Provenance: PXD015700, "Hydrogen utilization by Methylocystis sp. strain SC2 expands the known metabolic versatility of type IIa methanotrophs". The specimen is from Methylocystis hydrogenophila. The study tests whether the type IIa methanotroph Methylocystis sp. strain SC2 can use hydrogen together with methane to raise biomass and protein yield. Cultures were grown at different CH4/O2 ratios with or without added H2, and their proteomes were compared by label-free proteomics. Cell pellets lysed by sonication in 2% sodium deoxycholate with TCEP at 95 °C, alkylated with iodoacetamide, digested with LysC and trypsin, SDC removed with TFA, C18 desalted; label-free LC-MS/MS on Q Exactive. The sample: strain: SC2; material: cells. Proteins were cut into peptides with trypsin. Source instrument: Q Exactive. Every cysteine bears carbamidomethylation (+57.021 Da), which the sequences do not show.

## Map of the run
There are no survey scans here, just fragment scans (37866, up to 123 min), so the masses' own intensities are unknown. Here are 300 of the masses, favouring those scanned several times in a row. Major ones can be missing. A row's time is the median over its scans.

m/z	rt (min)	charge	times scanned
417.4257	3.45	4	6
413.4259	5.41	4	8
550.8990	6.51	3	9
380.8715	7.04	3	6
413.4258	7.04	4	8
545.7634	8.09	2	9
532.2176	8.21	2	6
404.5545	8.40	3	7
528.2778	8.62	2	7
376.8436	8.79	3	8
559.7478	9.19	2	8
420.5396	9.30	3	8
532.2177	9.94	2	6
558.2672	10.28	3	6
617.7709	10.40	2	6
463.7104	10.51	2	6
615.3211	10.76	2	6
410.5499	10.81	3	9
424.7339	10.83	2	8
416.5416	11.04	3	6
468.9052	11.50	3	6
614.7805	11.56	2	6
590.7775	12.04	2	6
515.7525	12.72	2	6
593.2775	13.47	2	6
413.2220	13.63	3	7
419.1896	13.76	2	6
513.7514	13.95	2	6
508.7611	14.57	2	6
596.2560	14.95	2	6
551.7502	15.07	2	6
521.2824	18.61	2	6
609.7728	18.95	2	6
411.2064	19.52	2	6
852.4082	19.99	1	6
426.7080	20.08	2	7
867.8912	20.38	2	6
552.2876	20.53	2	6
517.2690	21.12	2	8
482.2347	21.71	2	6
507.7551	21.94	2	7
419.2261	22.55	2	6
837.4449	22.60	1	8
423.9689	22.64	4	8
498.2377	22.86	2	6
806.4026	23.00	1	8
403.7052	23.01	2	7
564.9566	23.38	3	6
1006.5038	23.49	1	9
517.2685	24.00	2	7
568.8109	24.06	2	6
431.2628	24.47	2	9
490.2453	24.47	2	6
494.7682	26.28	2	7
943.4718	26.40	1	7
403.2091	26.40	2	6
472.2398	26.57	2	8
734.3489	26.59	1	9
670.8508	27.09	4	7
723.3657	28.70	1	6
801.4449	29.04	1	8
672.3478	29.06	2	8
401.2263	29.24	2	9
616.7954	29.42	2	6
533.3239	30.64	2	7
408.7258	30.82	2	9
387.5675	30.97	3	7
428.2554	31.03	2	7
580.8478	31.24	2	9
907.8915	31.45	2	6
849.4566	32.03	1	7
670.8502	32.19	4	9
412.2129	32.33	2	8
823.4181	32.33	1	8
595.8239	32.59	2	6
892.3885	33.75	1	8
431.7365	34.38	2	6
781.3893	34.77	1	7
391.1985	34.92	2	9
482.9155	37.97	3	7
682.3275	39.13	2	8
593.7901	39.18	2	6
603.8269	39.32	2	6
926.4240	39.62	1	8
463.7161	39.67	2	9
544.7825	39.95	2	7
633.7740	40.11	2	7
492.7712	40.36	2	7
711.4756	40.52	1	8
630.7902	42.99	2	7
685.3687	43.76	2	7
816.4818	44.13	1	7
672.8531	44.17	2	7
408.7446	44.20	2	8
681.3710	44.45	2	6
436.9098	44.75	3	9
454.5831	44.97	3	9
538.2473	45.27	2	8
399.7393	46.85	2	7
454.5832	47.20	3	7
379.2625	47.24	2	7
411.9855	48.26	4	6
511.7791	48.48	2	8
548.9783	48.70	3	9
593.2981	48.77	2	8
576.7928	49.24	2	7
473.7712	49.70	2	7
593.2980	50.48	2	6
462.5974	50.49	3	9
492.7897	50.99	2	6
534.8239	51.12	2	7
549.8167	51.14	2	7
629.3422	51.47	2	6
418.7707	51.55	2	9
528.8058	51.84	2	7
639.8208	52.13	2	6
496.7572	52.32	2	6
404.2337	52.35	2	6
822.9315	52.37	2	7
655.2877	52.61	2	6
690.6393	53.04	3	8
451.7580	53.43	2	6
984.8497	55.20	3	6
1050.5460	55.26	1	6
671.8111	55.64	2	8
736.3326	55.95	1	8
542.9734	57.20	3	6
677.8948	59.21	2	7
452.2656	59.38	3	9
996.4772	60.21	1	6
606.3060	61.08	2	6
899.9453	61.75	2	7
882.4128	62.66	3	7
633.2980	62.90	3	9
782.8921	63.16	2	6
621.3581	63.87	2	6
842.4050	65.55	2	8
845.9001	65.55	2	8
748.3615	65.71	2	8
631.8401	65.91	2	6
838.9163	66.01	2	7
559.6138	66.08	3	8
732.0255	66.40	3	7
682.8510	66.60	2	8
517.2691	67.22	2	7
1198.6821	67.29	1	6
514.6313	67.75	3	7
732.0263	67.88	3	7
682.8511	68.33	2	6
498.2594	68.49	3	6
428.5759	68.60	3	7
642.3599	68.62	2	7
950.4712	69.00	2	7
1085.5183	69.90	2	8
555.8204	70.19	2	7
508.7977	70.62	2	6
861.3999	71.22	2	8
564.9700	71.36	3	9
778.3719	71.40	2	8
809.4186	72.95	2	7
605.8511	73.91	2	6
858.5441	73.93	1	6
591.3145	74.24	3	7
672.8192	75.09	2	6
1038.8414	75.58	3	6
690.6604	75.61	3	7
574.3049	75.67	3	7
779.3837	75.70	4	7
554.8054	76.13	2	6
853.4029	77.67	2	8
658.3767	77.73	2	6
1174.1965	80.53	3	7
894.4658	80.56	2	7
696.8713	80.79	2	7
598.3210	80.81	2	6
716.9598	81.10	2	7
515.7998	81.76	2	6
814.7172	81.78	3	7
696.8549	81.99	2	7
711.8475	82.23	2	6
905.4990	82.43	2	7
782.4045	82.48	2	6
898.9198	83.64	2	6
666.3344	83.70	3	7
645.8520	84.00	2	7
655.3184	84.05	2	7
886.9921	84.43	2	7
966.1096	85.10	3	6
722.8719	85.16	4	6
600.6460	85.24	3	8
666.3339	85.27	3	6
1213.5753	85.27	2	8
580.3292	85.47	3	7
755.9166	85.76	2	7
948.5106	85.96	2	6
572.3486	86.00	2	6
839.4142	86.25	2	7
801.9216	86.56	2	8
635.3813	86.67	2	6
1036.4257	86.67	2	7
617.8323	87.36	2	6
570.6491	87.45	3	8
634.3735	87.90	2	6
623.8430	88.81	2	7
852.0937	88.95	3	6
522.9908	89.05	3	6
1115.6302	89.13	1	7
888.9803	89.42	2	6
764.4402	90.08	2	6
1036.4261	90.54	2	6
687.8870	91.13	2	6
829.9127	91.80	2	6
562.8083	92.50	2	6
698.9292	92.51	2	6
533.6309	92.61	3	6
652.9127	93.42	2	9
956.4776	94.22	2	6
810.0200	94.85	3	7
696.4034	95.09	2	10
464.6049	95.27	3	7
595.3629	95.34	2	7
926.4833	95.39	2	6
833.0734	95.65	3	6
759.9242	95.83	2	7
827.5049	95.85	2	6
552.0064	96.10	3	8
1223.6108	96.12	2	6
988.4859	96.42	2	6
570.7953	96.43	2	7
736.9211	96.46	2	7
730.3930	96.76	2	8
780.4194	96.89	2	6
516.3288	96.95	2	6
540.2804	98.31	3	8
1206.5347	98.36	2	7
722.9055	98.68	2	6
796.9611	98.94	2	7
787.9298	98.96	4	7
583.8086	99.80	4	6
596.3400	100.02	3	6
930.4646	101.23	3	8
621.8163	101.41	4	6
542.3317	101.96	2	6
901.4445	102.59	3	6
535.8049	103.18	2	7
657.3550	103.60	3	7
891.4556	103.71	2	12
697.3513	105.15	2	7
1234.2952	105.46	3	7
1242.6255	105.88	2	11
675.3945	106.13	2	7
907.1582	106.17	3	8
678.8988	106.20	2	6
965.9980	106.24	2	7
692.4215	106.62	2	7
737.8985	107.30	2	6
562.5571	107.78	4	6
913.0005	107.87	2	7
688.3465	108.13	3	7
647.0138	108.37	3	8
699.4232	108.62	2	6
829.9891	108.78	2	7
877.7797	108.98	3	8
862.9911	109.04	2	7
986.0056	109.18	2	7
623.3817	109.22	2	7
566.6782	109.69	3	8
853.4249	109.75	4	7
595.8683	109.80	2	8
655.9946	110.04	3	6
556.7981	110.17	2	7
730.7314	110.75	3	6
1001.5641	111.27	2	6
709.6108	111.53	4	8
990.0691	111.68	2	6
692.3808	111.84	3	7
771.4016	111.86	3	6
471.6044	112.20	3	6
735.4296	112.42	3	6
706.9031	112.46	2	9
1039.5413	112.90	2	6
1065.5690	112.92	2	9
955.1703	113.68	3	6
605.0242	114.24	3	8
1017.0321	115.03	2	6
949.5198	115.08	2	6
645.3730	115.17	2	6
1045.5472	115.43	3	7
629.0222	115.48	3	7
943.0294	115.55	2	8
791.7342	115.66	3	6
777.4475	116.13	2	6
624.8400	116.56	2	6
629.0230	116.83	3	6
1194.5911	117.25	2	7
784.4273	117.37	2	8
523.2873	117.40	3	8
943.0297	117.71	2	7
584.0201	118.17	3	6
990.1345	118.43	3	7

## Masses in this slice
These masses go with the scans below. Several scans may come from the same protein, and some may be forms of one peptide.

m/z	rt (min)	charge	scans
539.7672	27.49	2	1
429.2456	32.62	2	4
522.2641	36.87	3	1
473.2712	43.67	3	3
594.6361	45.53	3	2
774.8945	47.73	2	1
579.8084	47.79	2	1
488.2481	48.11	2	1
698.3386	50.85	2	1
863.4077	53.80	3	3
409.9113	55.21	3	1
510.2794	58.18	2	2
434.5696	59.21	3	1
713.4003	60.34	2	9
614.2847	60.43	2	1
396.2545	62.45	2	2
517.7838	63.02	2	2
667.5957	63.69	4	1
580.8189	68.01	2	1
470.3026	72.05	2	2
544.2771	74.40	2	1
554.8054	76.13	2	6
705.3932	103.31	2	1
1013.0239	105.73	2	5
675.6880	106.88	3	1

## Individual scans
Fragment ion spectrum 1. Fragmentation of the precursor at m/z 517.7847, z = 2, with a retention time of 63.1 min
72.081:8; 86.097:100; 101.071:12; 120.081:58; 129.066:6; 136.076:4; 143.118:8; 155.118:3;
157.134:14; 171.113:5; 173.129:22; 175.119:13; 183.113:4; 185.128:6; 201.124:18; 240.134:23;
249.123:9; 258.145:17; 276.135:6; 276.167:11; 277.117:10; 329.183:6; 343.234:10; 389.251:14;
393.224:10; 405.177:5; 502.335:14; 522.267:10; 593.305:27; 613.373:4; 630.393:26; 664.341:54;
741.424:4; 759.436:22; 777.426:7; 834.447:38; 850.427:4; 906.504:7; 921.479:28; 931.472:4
Peptide matches: {"GAFEQIITR": "50%", "GAFEQILTR": "50%"}
Mass alone cannot separate the I and L versions.
Source protein: PhoH-like protein (EHO51_04685, A0A3G8M454, Methylocystis rosea)
Interpreted peaks, taking the likeliest candidate: imm(L/I) = 86.10 | imm(F) = 120.08 | y5 = 630.39 | y6 = 759.44 | y3 = 389.25 | y4 = 502.34 | y1 = 175.12 | a2 = 101.07 | y2 = 276.17 | int(FE) = 277.12 | int(FE-CO) = 249.12 | y7 = 906.50 | b2 = 129.07 | b3 = 276.14 | b4 = 405.18 | y6-H2O = 741.42 | y5-NH3 = 613.37

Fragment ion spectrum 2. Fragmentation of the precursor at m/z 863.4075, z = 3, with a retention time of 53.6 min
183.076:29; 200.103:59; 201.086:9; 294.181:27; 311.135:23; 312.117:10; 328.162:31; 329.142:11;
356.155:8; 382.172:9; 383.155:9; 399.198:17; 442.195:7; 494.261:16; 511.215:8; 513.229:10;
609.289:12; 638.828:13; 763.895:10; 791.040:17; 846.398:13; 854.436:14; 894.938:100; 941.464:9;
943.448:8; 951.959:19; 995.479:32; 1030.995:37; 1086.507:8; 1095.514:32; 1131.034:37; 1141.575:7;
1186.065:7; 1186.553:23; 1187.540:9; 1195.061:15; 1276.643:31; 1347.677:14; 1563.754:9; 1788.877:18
Peptide matches: no confident match

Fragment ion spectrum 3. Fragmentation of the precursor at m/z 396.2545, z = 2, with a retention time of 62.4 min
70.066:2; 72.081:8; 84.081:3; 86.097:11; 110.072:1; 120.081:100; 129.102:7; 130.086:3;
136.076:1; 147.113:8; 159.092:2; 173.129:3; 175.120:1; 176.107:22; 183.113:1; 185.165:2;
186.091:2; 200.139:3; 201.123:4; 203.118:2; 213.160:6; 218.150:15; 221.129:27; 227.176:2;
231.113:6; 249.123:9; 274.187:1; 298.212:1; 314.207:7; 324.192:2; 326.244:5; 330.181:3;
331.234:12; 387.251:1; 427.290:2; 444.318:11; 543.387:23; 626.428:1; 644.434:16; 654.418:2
Peptide matches: {"FTVLLAK": "99%"}
Source protein: Anti-sigma factor NepR domain-containing protein (EHO51_15615, A0A3G8M7S8, Methylocystis rosea)
Interpreted peaks: imm(F) = 120.08 | a2 = 221.13 | y5 = 543.39 | y6 = 644.43 | y2 = 218.15 | y3 = 331.23 | y4 = 444.32 | imm(L/I) = 86.10 | b2 = 249.12 | imm(V) = 72.08 | y1 = 147.11 | y3-NH3 = 314.21 | y1-H2O = 129.10 | int(VL) = 213.16 | b2-H2O = 231.11 | int(VLL) = 326.24 | y2-NH3 = 201.12 | y1-NH3 = 130.09 | b3-H2O = 330.18 | imm(K-NH3) = 84.08 | y2-H2O = 200.14 | int(VL-CO) = 185.17 | int(LL) = 227.18 | y4-NH3 = 427.29 | int(LLA) = 298.21 | y6-H2O = 626.43 | prec-H2O^2 = 387.25

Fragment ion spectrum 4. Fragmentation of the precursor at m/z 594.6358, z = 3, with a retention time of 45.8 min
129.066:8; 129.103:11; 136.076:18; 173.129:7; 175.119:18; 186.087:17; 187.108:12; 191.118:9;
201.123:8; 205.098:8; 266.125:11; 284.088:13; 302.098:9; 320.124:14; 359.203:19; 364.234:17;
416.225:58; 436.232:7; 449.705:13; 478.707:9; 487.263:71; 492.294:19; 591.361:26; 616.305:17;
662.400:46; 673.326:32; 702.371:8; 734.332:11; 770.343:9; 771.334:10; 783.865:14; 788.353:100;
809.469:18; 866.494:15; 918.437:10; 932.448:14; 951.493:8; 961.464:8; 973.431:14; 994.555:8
Peptide matches: none found

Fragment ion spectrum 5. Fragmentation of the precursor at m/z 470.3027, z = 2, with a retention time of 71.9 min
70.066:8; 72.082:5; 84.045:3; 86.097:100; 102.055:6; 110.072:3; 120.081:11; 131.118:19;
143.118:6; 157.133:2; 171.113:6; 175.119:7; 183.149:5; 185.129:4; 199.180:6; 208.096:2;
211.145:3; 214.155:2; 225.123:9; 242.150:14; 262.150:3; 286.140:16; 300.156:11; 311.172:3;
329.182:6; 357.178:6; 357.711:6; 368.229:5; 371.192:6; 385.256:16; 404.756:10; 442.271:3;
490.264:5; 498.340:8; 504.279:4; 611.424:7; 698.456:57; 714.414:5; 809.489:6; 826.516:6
Peptide matches: {"IQSLLPLR": "99%"}
Source protein: DUF2252 domain-containing protein (F7D13_04580, A0ABX6EF01, Methylocystis rosea)
Interpreted peaks: imm(L/I) = 86.10 | y6 = 698.46 | y3 = 385.26 | b2 = 242.15 | y7-H2O^2 = 404.76 | b2-NH3 = 225.12 | imm(P) = 70.07 | y4 = 498.34 | y1 = 175.12 | y5 = 611.42 | y7 = 826.52 | b3 = 329.18 | y7-NH3 = 809.49 | int(LP-CO) = 183.15 | y3-NH3 = 368.23 | b4 = 442.27 | int(LP) = 211.15 | imm(Q-NH3) = 84.05 | b3-H2O = 311.17 | a2 = 214.16

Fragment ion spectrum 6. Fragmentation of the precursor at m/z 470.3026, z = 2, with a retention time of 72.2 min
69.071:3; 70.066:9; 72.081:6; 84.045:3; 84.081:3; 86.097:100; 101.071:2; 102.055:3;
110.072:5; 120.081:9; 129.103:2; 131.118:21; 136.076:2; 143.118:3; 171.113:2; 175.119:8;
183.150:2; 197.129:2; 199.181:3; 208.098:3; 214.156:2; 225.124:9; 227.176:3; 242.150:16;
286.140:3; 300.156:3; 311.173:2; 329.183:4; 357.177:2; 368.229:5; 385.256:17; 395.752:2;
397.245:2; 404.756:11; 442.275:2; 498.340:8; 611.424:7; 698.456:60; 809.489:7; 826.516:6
The same precursor as scan 5 and at about the same time. Shared peaks include scan 5's b2, b3, y1, y3, y4, y5, y6 and y7.
Peptide matches: {"IQSLLPLR": "99%"}
Source protein: DUF2252 domain-containing protein (F7D13_04580, A0ABX6EF01, Methylocystis rosea)
Interpreted peaks: imm(L/I) = 86.10 | y6 = 698.46 | y3 = 385.26 | b2 = 242.15 | y7-H2O^2 = 404.76 | b2-NH3 = 225.12 | imm(P) = 70.07 | y1 = 175.12 | y4 = 498.34 | y5 = 611.42 | y7-NH3 = 809.49 | y7 = 826.52 | y3-NH3 = 368.23 | b3 = 329.18 | int(LL-CO) = 199.18 | imm(Q-NH3) = 84.05 | int(LL) = 227.18 | imm(Q) = 101.07 | b3-H2O = 311.17 | a2 = 214.16

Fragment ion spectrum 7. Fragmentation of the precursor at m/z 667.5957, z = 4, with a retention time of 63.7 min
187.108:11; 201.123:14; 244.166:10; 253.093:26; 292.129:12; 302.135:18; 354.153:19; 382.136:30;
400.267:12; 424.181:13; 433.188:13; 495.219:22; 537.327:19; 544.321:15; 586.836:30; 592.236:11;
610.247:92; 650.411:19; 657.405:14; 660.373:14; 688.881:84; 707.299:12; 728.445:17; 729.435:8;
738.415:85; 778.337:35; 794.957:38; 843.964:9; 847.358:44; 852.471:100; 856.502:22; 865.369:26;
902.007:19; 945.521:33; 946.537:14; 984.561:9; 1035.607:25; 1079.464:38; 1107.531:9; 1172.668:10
Peptide matches: {"DHEIDPASVN[Deamidated]IVGFHGQTVLHRPK": "99%"}
Source protein: Anhydro-N-acetylmuramic acid kinase (anmK, A0A3G8M3B6, Methylocystis rosea)
Interpreted peaks: y15^2 = 852.47 | b5 = 610.25 | y13^2 = 738.42 | y12^2 = 688.88 | b8-H2O = 847.36 | y14^2 = 794.96 | b10 = 1079.46 | b7 = 778.34 | y17^2 = 945.52 | b3 = 382.14 | y10^2 = 586.84 | b2 = 253.09 | b8 = 865.37 | y9 = 1035.61 | b4 = 495.22 | b6^2 = 354.15 | y4 = 537.33 | y5 = 650.41 | y16^2 = 902.01 | int(SVN[Deamidated]) = 302.14 | y11^2 = 660.37 | int(TV) = 201.12 | b8-H2O^2 = 424.18 | b8^2 = 433.19 | y3 = 400.27 | b6 = 707.30 | b5-H2O = 592.24 | int(SV) = 187.11 | y10 = 1172.67 | y2 = 244.17 | y15-NH3^2 = 843.96

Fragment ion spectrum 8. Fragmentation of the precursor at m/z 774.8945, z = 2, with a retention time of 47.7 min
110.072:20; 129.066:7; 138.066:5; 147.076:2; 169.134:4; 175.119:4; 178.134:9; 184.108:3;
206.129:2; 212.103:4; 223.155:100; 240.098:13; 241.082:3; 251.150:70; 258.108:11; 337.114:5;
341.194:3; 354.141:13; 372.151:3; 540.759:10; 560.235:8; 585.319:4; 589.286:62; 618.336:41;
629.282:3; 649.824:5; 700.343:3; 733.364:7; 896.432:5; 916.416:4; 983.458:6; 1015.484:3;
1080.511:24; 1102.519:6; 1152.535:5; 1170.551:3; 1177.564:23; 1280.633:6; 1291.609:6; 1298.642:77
Peptide matches: {"HIP[Oxidation]VAVSEDMIGHK": "50%", "HIPVAVSEDM[Oxidation]IGHK": "40%"}
The fragments leave the site open.
Source protein: Small ribosomal subunit protein uS19 (rpsS, A0A3G8M6Y3, Methylocystis rosea)
Interpreted peaks, taking the likeliest candidate: a2 = 223.16 | y12 = 1298.64 | b2 = 251.15 | imm(H) = 110.07 | y12-H2O = 1280.63 | y12^2 = 649.82 | y8 = 916.42 | y5 = 585.32 | y3 = 341.19 | y9 = 1015.48 | y6 = 700.34

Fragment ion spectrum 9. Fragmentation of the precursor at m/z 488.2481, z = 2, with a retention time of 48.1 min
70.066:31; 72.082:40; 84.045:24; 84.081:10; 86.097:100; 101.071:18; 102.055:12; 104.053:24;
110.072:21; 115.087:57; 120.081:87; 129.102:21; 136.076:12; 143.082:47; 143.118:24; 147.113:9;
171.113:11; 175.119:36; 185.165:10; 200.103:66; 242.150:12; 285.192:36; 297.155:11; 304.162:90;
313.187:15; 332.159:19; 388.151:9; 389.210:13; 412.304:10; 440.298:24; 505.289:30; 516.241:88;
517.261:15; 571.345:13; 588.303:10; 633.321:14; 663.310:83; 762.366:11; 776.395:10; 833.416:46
Peptide matches: {"AAGLFPDER": "99%"}
Source protein: Ribonuclease T (EHO51_08335, A0A3G8M470, Methylocystis rosea)
Interpreted peaks: imm(L/I) = 86.10 | y2 = 304.16 | y4 = 516.24 | imm(F) = 120.08 | y5 = 663.31 | b3 = 200.10 | a2 = 115.09 | b2 = 143.08 | y7 = 833.42 | y1 = 175.12 | a4 = 285.19 | imm(P) = 70.07 | imm(E-H2O) = 84.05 | int(GL-CO) = 143.12 | y5^2 = 332.16 | b4 = 313.19 | int(AGL) = 242.15 | imm(E) = 102.06 | int(GL) = 171.11 | y6 = 776.40

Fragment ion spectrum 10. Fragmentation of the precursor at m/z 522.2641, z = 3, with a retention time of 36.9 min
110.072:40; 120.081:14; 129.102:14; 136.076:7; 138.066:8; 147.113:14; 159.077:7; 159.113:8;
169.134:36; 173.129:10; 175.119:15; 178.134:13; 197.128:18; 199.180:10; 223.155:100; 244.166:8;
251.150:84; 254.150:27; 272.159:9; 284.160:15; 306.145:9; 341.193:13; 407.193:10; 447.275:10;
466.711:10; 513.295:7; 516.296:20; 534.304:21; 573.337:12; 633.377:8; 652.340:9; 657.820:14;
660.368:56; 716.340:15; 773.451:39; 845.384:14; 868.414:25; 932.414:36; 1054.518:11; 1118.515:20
Peptide matches: not identified

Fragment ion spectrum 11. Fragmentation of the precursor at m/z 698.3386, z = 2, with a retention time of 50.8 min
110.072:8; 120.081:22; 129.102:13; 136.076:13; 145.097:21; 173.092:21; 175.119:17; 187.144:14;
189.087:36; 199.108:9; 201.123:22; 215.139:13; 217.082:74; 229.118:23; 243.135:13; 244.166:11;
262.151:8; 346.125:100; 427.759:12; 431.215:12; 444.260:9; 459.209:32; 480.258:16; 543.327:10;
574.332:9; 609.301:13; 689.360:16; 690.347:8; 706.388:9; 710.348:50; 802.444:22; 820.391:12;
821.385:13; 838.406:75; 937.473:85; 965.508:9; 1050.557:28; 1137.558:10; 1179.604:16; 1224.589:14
Peptide matches: none found

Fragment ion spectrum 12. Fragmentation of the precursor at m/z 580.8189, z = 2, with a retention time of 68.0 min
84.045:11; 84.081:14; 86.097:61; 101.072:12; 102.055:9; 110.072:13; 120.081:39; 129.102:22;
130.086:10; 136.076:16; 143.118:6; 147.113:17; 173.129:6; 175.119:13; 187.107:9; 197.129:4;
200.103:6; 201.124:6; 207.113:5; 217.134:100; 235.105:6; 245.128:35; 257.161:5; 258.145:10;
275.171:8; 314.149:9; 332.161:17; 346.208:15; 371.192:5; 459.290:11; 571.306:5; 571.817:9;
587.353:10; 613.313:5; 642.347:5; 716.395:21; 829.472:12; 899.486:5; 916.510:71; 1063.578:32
Peptide matches: {"PFSIEQLAQK": "99%"}
Source protein: histidine kinase (F7D13_05890, A0ABX6EMG4, Methylocystis rosea)
Interpreted peaks: a2 = 217.13 | y8 = 916.51 | imm(L/I) = 86.10 | imm(F) = 120.08 | b2 = 245.13 | y9 = 1063.58 | y1-H2O = 129.10 | y6 = 716.40 | y1 = 147.11 | b3 = 332.16 | y3 = 346.21 | imm(K-NH3) = 84.08 | y7 = 829.47 | imm(Q) = 101.07 | imm(E-H2O) = 84.05 | y4 = 459.29 | y5 = 587.35 | y1-NH3 = 130.09 | y2-NH3 = 258.15 | prec-H2O^2 = 571.82 | b3-H2O = 314.15 | imm(E) = 102.06 | y2 = 275.17 | int(SI) = 201.12 | int(SI-CO) = 173.13 | int(AQ) = 200.10 | y8-NH3 = 899.49 | y2-H2O = 257.16 | int(IEQ) = 371.19

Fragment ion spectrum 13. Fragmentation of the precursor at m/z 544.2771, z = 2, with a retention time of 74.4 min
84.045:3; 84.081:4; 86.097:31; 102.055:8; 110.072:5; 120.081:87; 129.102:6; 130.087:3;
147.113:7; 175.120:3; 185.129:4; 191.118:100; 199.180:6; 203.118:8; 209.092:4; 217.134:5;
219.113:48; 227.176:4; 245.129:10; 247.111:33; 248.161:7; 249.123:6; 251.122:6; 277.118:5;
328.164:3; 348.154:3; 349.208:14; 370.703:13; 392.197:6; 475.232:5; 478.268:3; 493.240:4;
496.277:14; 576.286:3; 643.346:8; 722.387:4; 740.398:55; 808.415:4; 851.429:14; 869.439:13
Peptide matches: {"AFEPFFTTK": "99%"}
Source protein: histidine kinase (F7D13_05890, A0ABX6EMG4, Methylocystis rosea)
Interpreted peaks: a2 = 191.12 | imm(F) = 120.08 | y6 = 740.40 | b2 = 219.11 | y3 = 349.21 | y7-H2O = 851.43 | y4 = 496.28 | y6^2 = 370.70 | y7 = 869.44 | int(PF) = 245.13 | imm(E) = 102.06 | y5 = 643.35 | y1 = 147.11 | y2 = 248.16 | y1-H2O = 129.10 | int(FT) = 249.12 | int(PFF) = 392.20 | int(PF-CO) = 217.13 | int(FE) = 277.12 | imm(K-NH3) = 84.08 | y6-H2O = 722.39 | imm(E-H2O) = 84.05 | y4-H2O = 478.27 | b3 = 348.15 | y1-NH3 = 130.09

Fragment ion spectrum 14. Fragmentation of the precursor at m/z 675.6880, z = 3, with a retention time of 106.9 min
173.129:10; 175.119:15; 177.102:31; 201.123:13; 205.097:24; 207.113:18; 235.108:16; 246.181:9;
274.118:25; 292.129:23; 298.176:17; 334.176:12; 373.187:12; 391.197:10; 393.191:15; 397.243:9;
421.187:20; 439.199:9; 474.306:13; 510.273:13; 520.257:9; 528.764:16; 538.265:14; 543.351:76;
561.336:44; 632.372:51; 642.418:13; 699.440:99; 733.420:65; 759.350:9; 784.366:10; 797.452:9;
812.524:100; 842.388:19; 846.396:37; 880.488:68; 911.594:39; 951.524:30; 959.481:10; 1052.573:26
Peptide matches: {"LSTEDAAATLTAFTASSVLR": "99%"}
Source protein: Anhydro-N-acetylmuramic acid kinase (anmK, A0A3G8M3B6, Methylocystis rosea)
Interpreted peaks: y8 = 880.49 | y7 = 733.42 | y6 = 632.37 | y5 = 561.34 | y9 = 951.52 | y10 = 1052.57 | b9-H2O = 842.39 | y1 = 175.12 | b2 = 201.12 | y4 = 474.31 | a2 = 173.13 | int(AFTA) = 391.20 | b8 = 759.35

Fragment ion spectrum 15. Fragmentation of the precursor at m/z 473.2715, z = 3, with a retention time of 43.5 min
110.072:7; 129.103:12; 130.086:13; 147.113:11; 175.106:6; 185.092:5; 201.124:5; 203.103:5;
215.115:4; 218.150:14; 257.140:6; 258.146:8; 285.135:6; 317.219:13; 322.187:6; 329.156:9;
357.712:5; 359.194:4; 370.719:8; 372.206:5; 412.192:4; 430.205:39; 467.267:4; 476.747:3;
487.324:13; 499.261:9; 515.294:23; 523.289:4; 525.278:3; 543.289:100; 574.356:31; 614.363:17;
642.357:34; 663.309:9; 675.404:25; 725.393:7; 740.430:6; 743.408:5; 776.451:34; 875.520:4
Peptide matches: {"RGDTLVTTSGIVAK": "99%"}
Source protein: Sec translocon accessory complex subunit YajC (yajC, A0ABX6ELU8, Methylocystis rosea)
Interpreted peaks: b5 = 543.29 | b4 = 430.21 | y8 = 776.45 | b6 = 642.36 | y6 = 574.36 | y7 = 675.40 | a5 = 515.29 | a6 = 614.36 | y2 = 218.15 | y3 = 317.22 | y1-NH3 = 130.09 | y5 = 487.32 | y1-H2O = 129.10 | y1 = 147.11 | b3 = 329.16 | int(SGI) = 258.15 | b7-H2O = 725.39 | int(TT-CO) = 175.11 | int(TT-H2O) = 185.09 | y2-NH3 = 201.12 | b7^2 = 372.21 | int(TT) = 203.10 | b7 = 743.41 | y9 = 875.52 | b4-H2O = 412.19 | int(TSGI) = 359.19 | prec-H2O^3 = 467.27 | b5-H2O = 525.28

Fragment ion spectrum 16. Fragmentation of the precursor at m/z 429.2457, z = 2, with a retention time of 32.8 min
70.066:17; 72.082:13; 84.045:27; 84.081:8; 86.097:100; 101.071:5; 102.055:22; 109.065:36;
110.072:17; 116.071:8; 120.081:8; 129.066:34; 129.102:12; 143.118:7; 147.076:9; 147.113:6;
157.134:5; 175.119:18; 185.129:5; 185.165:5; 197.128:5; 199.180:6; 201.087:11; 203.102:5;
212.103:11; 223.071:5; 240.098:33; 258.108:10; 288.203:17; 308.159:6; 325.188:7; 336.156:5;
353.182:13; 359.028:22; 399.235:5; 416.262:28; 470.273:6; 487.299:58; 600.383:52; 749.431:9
Peptide matches: {"EQLAQLR": "95%"}
Source protein: Sec translocon accessory complex subunit YajC (yajC, A0ABX6ELU8, Methylocystis rosea)
Interpreted peaks: imm(L/I) = 86.10 | y4 = 487.30 | y5 = 600.38 | b2-H2O = 240.10 | y3 = 416.26 | imm(E-H2O) = 84.05 | a1 = 102.06 | y1 = 175.12 | y2 = 288.20 | b3-H2O = 353.18 | b2 = 258.11 | y4-NH3 = 470.27 | int(LA-CO) = 157.13 | y3-NH3 = 399.24 | imm(Q) = 101.07 | int(LA) = 185.13

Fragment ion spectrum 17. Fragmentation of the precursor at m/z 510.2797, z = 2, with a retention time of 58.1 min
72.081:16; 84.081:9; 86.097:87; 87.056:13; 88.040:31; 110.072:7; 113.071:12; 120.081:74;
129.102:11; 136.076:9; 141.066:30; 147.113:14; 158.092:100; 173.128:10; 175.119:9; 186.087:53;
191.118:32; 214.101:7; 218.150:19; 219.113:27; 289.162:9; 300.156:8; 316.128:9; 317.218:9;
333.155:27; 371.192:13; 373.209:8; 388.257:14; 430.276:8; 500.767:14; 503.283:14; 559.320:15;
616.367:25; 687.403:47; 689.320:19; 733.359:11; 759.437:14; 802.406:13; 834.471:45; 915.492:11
Peptide matches: {"NAFALDAVAK": "99%"}
Source protein: Anhydro-N-acetylmuramic acid kinase (anmK, A0A3G8M3B6, Methylocystis rosea)
Interpreted peaks: a2 = 158.09 | imm(L/I) = 86.10 | imm(F) = 120.08 | b2 = 186.09 | y7 = 687.40 | y8 = 834.47 | int(AF-CO) = 191.12 | imm(D) = 88.04 | int(AF) = 219.11 | b3 = 333.16 | y6 = 616.37 | y2 = 218.15 | imm(V) = 72.08 | y1 = 147.11 | y5 = 503.28 | y4 = 388.26 | int(ALDA) = 371.19 | a1 = 87.06 | b8 = 802.41 | y1-H2O = 129.10 | y3 = 317.22 | imm(K-NH3) = 84.08 | b3-NH3 = 316.13 | int(ALD) = 300.16

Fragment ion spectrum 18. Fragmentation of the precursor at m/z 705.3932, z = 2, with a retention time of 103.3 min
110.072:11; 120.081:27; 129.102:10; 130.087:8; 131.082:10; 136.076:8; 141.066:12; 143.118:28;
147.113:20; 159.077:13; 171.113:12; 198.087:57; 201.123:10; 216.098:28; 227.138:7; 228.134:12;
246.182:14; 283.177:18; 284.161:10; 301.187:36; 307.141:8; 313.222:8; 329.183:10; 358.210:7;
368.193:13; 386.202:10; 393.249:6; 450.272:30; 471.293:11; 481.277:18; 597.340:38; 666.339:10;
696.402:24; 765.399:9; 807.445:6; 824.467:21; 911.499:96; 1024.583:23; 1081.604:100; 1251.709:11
Peptide matches: {"GTGLGLSQVFGFVK": "99%"}
Source protein: histidine kinase (F7D13_05890, A0ABX6EMG4, Methylocystis rosea)
Interpreted peaks: y10 = 1081.60 | y8 = 911.50 | b3-H2O = 198.09 | y5 = 597.34 | a4 = 301.19 | y4 = 450.27 | int(GL-CO) = 143.12 | b3 = 216.10 | imm(F) = 120.08 | y6 = 696.40 | y9 = 1024.58 | y7 = 824.47 | y1 = 147.11 | b6-H2O = 481.28 | y2 = 246.18 | b5-H2O = 368.19 | b2 = 159.08 | b2-H2O = 141.07 | int(QV) = 228.13 | int(GL) = 171.11 | y12 = 1251.71 | a2 = 131.08 | int(LS) = 201.12 | b4 = 329.18 | y1-H2O = 129.10 | b5 = 386.20 | y1-NH3 = 130.09 | a5 = 358.21 | y7-NH3 = 807.45 | y3 = 393.25

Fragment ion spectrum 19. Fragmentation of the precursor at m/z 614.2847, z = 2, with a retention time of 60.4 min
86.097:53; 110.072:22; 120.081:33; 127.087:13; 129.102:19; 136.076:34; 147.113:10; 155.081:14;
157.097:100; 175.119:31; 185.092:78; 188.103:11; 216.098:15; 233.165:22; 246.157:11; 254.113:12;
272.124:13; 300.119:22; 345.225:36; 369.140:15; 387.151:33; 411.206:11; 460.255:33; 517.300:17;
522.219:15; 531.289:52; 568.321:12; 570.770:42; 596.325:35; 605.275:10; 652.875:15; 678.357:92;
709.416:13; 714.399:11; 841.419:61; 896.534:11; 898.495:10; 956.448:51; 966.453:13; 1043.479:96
Peptide matches: {"SPSDYFADVAR": "99%"}
Source protein: Ribonuclease T (EHO51_08335, A0A3G8M470, Methylocystis rosea)
Interpreted peaks: a2 = 157.10 | y9 = 1043.48 | y6 = 678.36 | b2 = 185.09 | y7 = 841.42 | y5 = 531.29 | y8 = 956.45 | y10^2 = 570.77 | y3 = 345.23 | imm(Y) = 136.08 | y4 = 460.26 | imm(F) = 120.08 | b4 = 387.15 | y1 = 175.12 | int(PSD) = 300.12 | b4-H2O = 369.14 | b3 = 272.12 | b3-H2O = 254.11 | y2 = 246.16 | prec-H2O^2 = 605.28

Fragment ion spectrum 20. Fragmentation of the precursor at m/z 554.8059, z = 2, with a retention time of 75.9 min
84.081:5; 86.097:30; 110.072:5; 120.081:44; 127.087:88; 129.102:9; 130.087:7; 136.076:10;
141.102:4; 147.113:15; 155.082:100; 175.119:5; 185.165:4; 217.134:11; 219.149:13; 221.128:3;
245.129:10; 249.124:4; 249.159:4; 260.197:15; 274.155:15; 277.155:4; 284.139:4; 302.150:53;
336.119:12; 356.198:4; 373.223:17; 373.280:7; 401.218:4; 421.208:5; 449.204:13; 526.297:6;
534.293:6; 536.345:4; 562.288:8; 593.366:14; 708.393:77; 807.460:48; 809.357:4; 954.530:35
Peptide matches: {"GPFVDGYLLK": "99%"}
Source protein: Small ribosomal subunit protein uS19 (rpsS, A0A3G8M6Y3, Methylocystis rosea)
Interpreted peaks: b2 = 155.08 | a2 = 127.09 | y6 = 708.39 | b3 = 302.15 | y7 = 807.46 | imm(F) = 120.08 | y8 = 954.53 | imm(L/I) = 86.10 | a4 = 373.22 | y2 = 260.20 | y1 = 147.11 | a3 = 274.16 | y5 = 593.37 | int(DGYL) = 449.20 | int(DGY) = 336.12 | int(PF-CO) = 217.13 | imm(Y) = 136.08 | int(PF) = 245.13 | y1-H2O = 129.10 | y3 = 373.28 | y1-NH3 = 130.09 | y9^2 = 526.30 | imm(K-NH3) = 84.08 | b4 = 401.22 | int(YL) = 277.16 | y4 = 536.35 | int(YL-CO) = 249.16 | b3-H2O = 284.14

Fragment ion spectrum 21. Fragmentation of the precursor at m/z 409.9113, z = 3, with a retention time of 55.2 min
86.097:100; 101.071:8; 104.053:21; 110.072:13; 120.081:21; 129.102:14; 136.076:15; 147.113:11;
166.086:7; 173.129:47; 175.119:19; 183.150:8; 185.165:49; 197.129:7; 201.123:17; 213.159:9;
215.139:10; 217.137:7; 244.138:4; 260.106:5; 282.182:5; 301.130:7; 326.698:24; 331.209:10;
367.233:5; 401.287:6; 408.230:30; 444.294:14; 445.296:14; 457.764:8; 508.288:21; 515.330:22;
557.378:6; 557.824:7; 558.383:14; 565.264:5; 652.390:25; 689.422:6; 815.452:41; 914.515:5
Peptide matches: {"LVTVYHNLIR": "99%"}
Source protein: Fe2+-dependent dioxygenase (F7D13_08005, A0ABX6EH15, Methylocystis rosea)
Interpreted peaks: imm(L/I) = 86.10 | a2 = 185.17 | int(VT-CO) = 173.13 | y6 = 815.45 | y6^2 = 408.23 | y5 = 652.39 | y5^2 = 326.70 | y4 = 515.33 | y8^2 = 508.29 | y1 = 175.12 | int(VT) = 201.12 | imm(Y) = 136.08 | imm(H) = 110.07 | b2 = 213.16 | y7^2 = 457.76 | y9^2 = 557.82 | int(YH) = 301.13 | y3 = 401.29 | y7 = 914.52

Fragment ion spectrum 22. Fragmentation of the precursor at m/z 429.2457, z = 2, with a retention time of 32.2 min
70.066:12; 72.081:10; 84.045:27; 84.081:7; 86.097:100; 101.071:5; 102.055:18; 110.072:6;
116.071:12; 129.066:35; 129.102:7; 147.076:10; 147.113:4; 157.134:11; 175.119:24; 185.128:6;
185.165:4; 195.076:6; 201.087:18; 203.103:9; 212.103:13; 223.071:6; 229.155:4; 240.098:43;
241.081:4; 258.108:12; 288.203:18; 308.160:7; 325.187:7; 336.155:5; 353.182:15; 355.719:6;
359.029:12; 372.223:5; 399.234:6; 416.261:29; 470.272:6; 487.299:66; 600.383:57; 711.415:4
The same precursor as scan 16. Recurring here: scan 16's b2, y1, y2, y3, y4 and y5.
Peptide matches: {"EQLAQLR": "95%"}
Source protein: Sec translocon accessory complex subunit YajC (yajC, A0ABX6ELU8, Methylocystis rosea)
Interpreted peaks: imm(L/I) = 86.10 | y4 = 487.30 | y5 = 600.38 | b2-H2O = 240.10 | y3 = 416.26 | imm(E-H2O) = 84.05 | y1 = 175.12 | y2 = 288.20 | a1 = 102.06 | b3-H2O = 353.18 | b2 = 258.11 | int(LA-CO) = 157.13 | int(LA) = 185.13 | y3-NH3 = 399.23 | y4-NH3 = 470.27 | imm(Q) = 101.07 | b2-NH3 = 241.08 | y6-NH3 = 711.42

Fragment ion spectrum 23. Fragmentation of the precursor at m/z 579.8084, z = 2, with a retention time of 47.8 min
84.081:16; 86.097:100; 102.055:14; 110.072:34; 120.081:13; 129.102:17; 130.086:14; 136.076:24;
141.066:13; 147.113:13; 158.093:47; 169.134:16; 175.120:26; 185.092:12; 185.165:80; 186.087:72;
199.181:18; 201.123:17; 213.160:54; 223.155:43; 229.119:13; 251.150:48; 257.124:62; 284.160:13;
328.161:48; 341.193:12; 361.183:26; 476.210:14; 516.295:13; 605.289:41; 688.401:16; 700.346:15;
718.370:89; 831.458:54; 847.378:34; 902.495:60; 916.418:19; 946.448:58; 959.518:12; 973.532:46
Peptide matches: {"NAAAIIAETER": "99%"}
Source protein: DUF2252 domain-containing protein (F7D13_04580, A0ABX6EF01, Methylocystis rosea)
Interpreted peaks: imm(L/I) = 86.10 | y6 = 718.37 | b2 = 186.09 | b3 = 257.12 | y8 = 902.50 | y7 = 831.46 | b4 = 328.16 | a2 = 158.09 | y9 = 973.53 | y5 = 605.29 | y1 = 175.12 | imm(E) = 102.06

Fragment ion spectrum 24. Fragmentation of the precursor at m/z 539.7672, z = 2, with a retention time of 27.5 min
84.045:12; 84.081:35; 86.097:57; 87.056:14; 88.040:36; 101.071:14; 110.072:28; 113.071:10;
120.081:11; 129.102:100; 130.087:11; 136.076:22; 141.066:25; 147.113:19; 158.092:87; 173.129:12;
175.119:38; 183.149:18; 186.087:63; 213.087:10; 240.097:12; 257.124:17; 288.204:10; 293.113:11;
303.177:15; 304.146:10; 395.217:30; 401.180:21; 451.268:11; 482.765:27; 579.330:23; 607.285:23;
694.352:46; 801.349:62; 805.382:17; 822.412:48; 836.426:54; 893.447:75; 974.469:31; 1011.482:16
Peptide matches: {"NAAQDQYLR": "99%"}
Source protein: PhoH-like protein (EHO51_04685, A0A3G8M454, Methylocystis rosea)
Interpreted peaks: a2 = 158.09 | y7 = 893.45 | b2 = 186.09 | imm(L/I) = 86.10 | y6 = 822.41 | y5 = 694.35 | y1 = 175.12 | imm(D) = 88.04 | y4 = 579.33 | imm(Y) = 136.08 | y6-NH3 = 805.38 | b3 = 257.12 | a1 = 87.06 | imm(Q) = 101.07 | imm(Q-NH3) = 84.05 | b3-NH3 = 240.10 | y3 = 451.27 | y2 = 288.20

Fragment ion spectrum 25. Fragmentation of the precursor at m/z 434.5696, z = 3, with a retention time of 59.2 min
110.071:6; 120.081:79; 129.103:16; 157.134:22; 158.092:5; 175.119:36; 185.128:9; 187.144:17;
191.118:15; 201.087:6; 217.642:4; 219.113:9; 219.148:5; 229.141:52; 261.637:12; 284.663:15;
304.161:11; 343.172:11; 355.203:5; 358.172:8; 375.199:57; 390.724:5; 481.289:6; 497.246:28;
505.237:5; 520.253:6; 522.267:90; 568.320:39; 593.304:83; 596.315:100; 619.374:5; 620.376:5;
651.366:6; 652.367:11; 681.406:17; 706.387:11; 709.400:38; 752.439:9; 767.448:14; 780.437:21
Peptide matches: {"DARPGVLAFAER": "99%"}
Source protein: Anhydro-N-acetylmuramic acid kinase (anmK, A0A3G8M3B6, Methylocystis rosea)
Interpreted peaks: b6 = 596.32 | y4 = 522.27 | y5 = 593.30 | imm(F) = 120.08 | y3 = 375.20 | a6 = 568.32 | b7 = 709.40 | y1 = 175.12 | b5 = 497.25 | int(LA-CO) = 157.13 | b8 = 780.44 | a7 = 681.41 | int(AF-CO) = 191.12 | y4^2 = 261.64 | y2 = 304.16 | b3 = 343.17 | y6 = 706.39 | int(AF) = 219.11 | a8 = 752.44 | int(LA) = 185.13 | y3-NH3 = 358.17 | int(AE) = 201.09 | b8^2 = 390.72 | y1-NH3 = 158.09 | y4-NH3 = 505.24 | b7^2 = 355.20

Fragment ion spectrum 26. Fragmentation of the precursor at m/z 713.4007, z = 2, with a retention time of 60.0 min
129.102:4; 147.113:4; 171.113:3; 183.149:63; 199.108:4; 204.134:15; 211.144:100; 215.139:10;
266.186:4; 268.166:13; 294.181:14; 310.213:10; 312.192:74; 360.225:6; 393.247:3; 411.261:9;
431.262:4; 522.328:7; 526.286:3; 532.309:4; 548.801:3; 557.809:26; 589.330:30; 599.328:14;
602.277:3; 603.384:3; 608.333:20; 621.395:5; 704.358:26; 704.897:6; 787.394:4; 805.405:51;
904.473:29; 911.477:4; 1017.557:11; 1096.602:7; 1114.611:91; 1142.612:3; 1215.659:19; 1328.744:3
Peptide matches: unknown

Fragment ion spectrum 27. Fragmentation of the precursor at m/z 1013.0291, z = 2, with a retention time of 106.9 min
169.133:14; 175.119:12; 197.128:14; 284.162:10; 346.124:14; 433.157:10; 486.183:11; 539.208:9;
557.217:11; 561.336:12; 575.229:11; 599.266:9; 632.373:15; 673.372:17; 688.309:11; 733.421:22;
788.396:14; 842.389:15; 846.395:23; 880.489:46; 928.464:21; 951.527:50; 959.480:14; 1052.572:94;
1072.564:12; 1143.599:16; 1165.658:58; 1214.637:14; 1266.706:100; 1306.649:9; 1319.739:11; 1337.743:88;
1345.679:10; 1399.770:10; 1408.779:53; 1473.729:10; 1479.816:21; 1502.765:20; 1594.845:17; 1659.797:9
The same neutral mass as scan 14, in a different charge state and at about the same time. Shared peaks include scan 14's y1, y5, y6, y7, y8, y9 and y10.
Peptide matches: {"LSTEDAAATLTAFTASSVLR": "99%"}
Source protein: Anhydro-N-acetylmuramic acid kinase (anmK, A0A3G8M3B6, Methylocystis rosea)
Interpreted peaks: y12 = 1266.71 | y10 = 1052.57 | y13 = 1337.74 | y11 = 1165.66 | y14 = 1408.78 | y9 = 951.53 | y8 = 880.49 | y7 = 733.42 | y15 = 1479.82 | y16 = 1594.85 | b9-H2O = 842.39 | y6 = 632.37 | int(TED) = 346.12 | y5 = 561.34 | y1 = 175.12 | y13-H2O = 1319.74 | b7 = 688.31 | b3-H2O = 284.16 | int(STED) = 433.16 | b6-H2O = 599.27

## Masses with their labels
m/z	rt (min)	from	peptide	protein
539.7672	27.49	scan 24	NAAQDQYLR	PhoH-like protein (A0A3G8M454)
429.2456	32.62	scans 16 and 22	EQLAQLR	yajC
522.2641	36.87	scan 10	unlabelled	-
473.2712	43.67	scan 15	RGDTLVTTSGIVAK	yajC
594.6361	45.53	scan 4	unlabelled	-
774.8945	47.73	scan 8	HIP[Oxidation]VAVSEDMIGHK (site uncertain)	rpsS
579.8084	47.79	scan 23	NAAAIIAETER	DUF2252 domain-containing protein (A0ABX6EF01)
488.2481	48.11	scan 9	AAGLFPDER	Ribonuclease T (A0A3G8M470)
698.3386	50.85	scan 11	unlabelled	-
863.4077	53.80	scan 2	unlabelled	-
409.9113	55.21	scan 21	LVTVYHNLIR	Fe2+-dependent dioxygenase (A0ABX6EH15)
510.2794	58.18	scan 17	NAFALDAVAK	anmK
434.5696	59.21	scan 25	DARPGVLAFAER	anmK
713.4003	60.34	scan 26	unlabelled	-
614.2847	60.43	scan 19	SPSDYFADVAR	Ribonuclease T (A0A3G8M470)
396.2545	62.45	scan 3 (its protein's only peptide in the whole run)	FTVLLAK	Anti-sigma factor NepR domain-containing protein (A0A3G8M7S8) (rests on one peptide)
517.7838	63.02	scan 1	GAFEQIITR (I or L uncertain)	PhoH-like protein (A0A3G8M454)
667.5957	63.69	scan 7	DHEIDPASVN[Deamidated]IVGFHGQTVLHRPK	anmK
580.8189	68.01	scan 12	PFSIEQLAQK	histidine kinase (A0ABX6EMG4)
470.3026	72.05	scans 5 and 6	IQSLLPLR	DUF2252 domain-containing protein (A0ABX6EF01)
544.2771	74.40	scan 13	AFEPFFTTK	histidine kinase (A0ABX6EMG4)
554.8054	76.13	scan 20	GPFVDGYLLK	rpsS
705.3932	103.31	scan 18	GTGLGLSQVFGFVK	histidine kinase (A0ABX6EMG4)
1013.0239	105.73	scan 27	LSTEDAAATLTAFTASSVLR	anmK
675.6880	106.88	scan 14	LSTEDAAATLTAFTASSVLR	anmK

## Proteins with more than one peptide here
- Scans 1 and 24: 2 peptides of PhoH-like protein (EHO51_04685, A0A3G8M454, Methylocystis rosea). These scans cover residues 118-126 and 135-143 of its 347 residues.
- Scans 5, 6 and 23: 2 peptides of DUF2252 domain-containing protein (F7D13_04580, A0ABX6EF01, Methylocystis rosea). These scans cover residues 43-53 and 56-63 of its 455 residues.
- Scans 7, 14, 17, 25 and 27: 4 peptides of Anhydro-N-acetylmuramic acid kinase (anmK, A0A3G8M3B6, Methylocystis rosea). These scans cover residues 63-74, 90-113 and 251-280 of its 369 residues.
- Scans 8 and 20: 2 peptides of Small ribosomal subunit protein uS19 (rpsS, A0A3G8M6Y3, Methylocystis rosea). These scans cover residues 8-17 and 57-70 of its 92 residues.
- Scans 9 and 19: 2 peptides of Ribonuclease T (EHO51_08335, A0A3G8M470, Methylocystis rosea). These scans cover residues 115-123 and 139-149 of its 235 residues.
- Scans 12, 13 and 18: 3 peptides of histidine kinase (F7D13_05890, A0ABX6EMG4, Methylocystis rosea). These scans cover residues 390-398, 403-416 and 569-578 of its 589 residues.
- Scans 15, 16 and 22: 2 peptides of Sec translocon accessory complex subunit YajC (yajC, A0ABX6ELU8, Methylocystis rosea). These scans cover residues 32-38 and 42-55 of its 144 residues.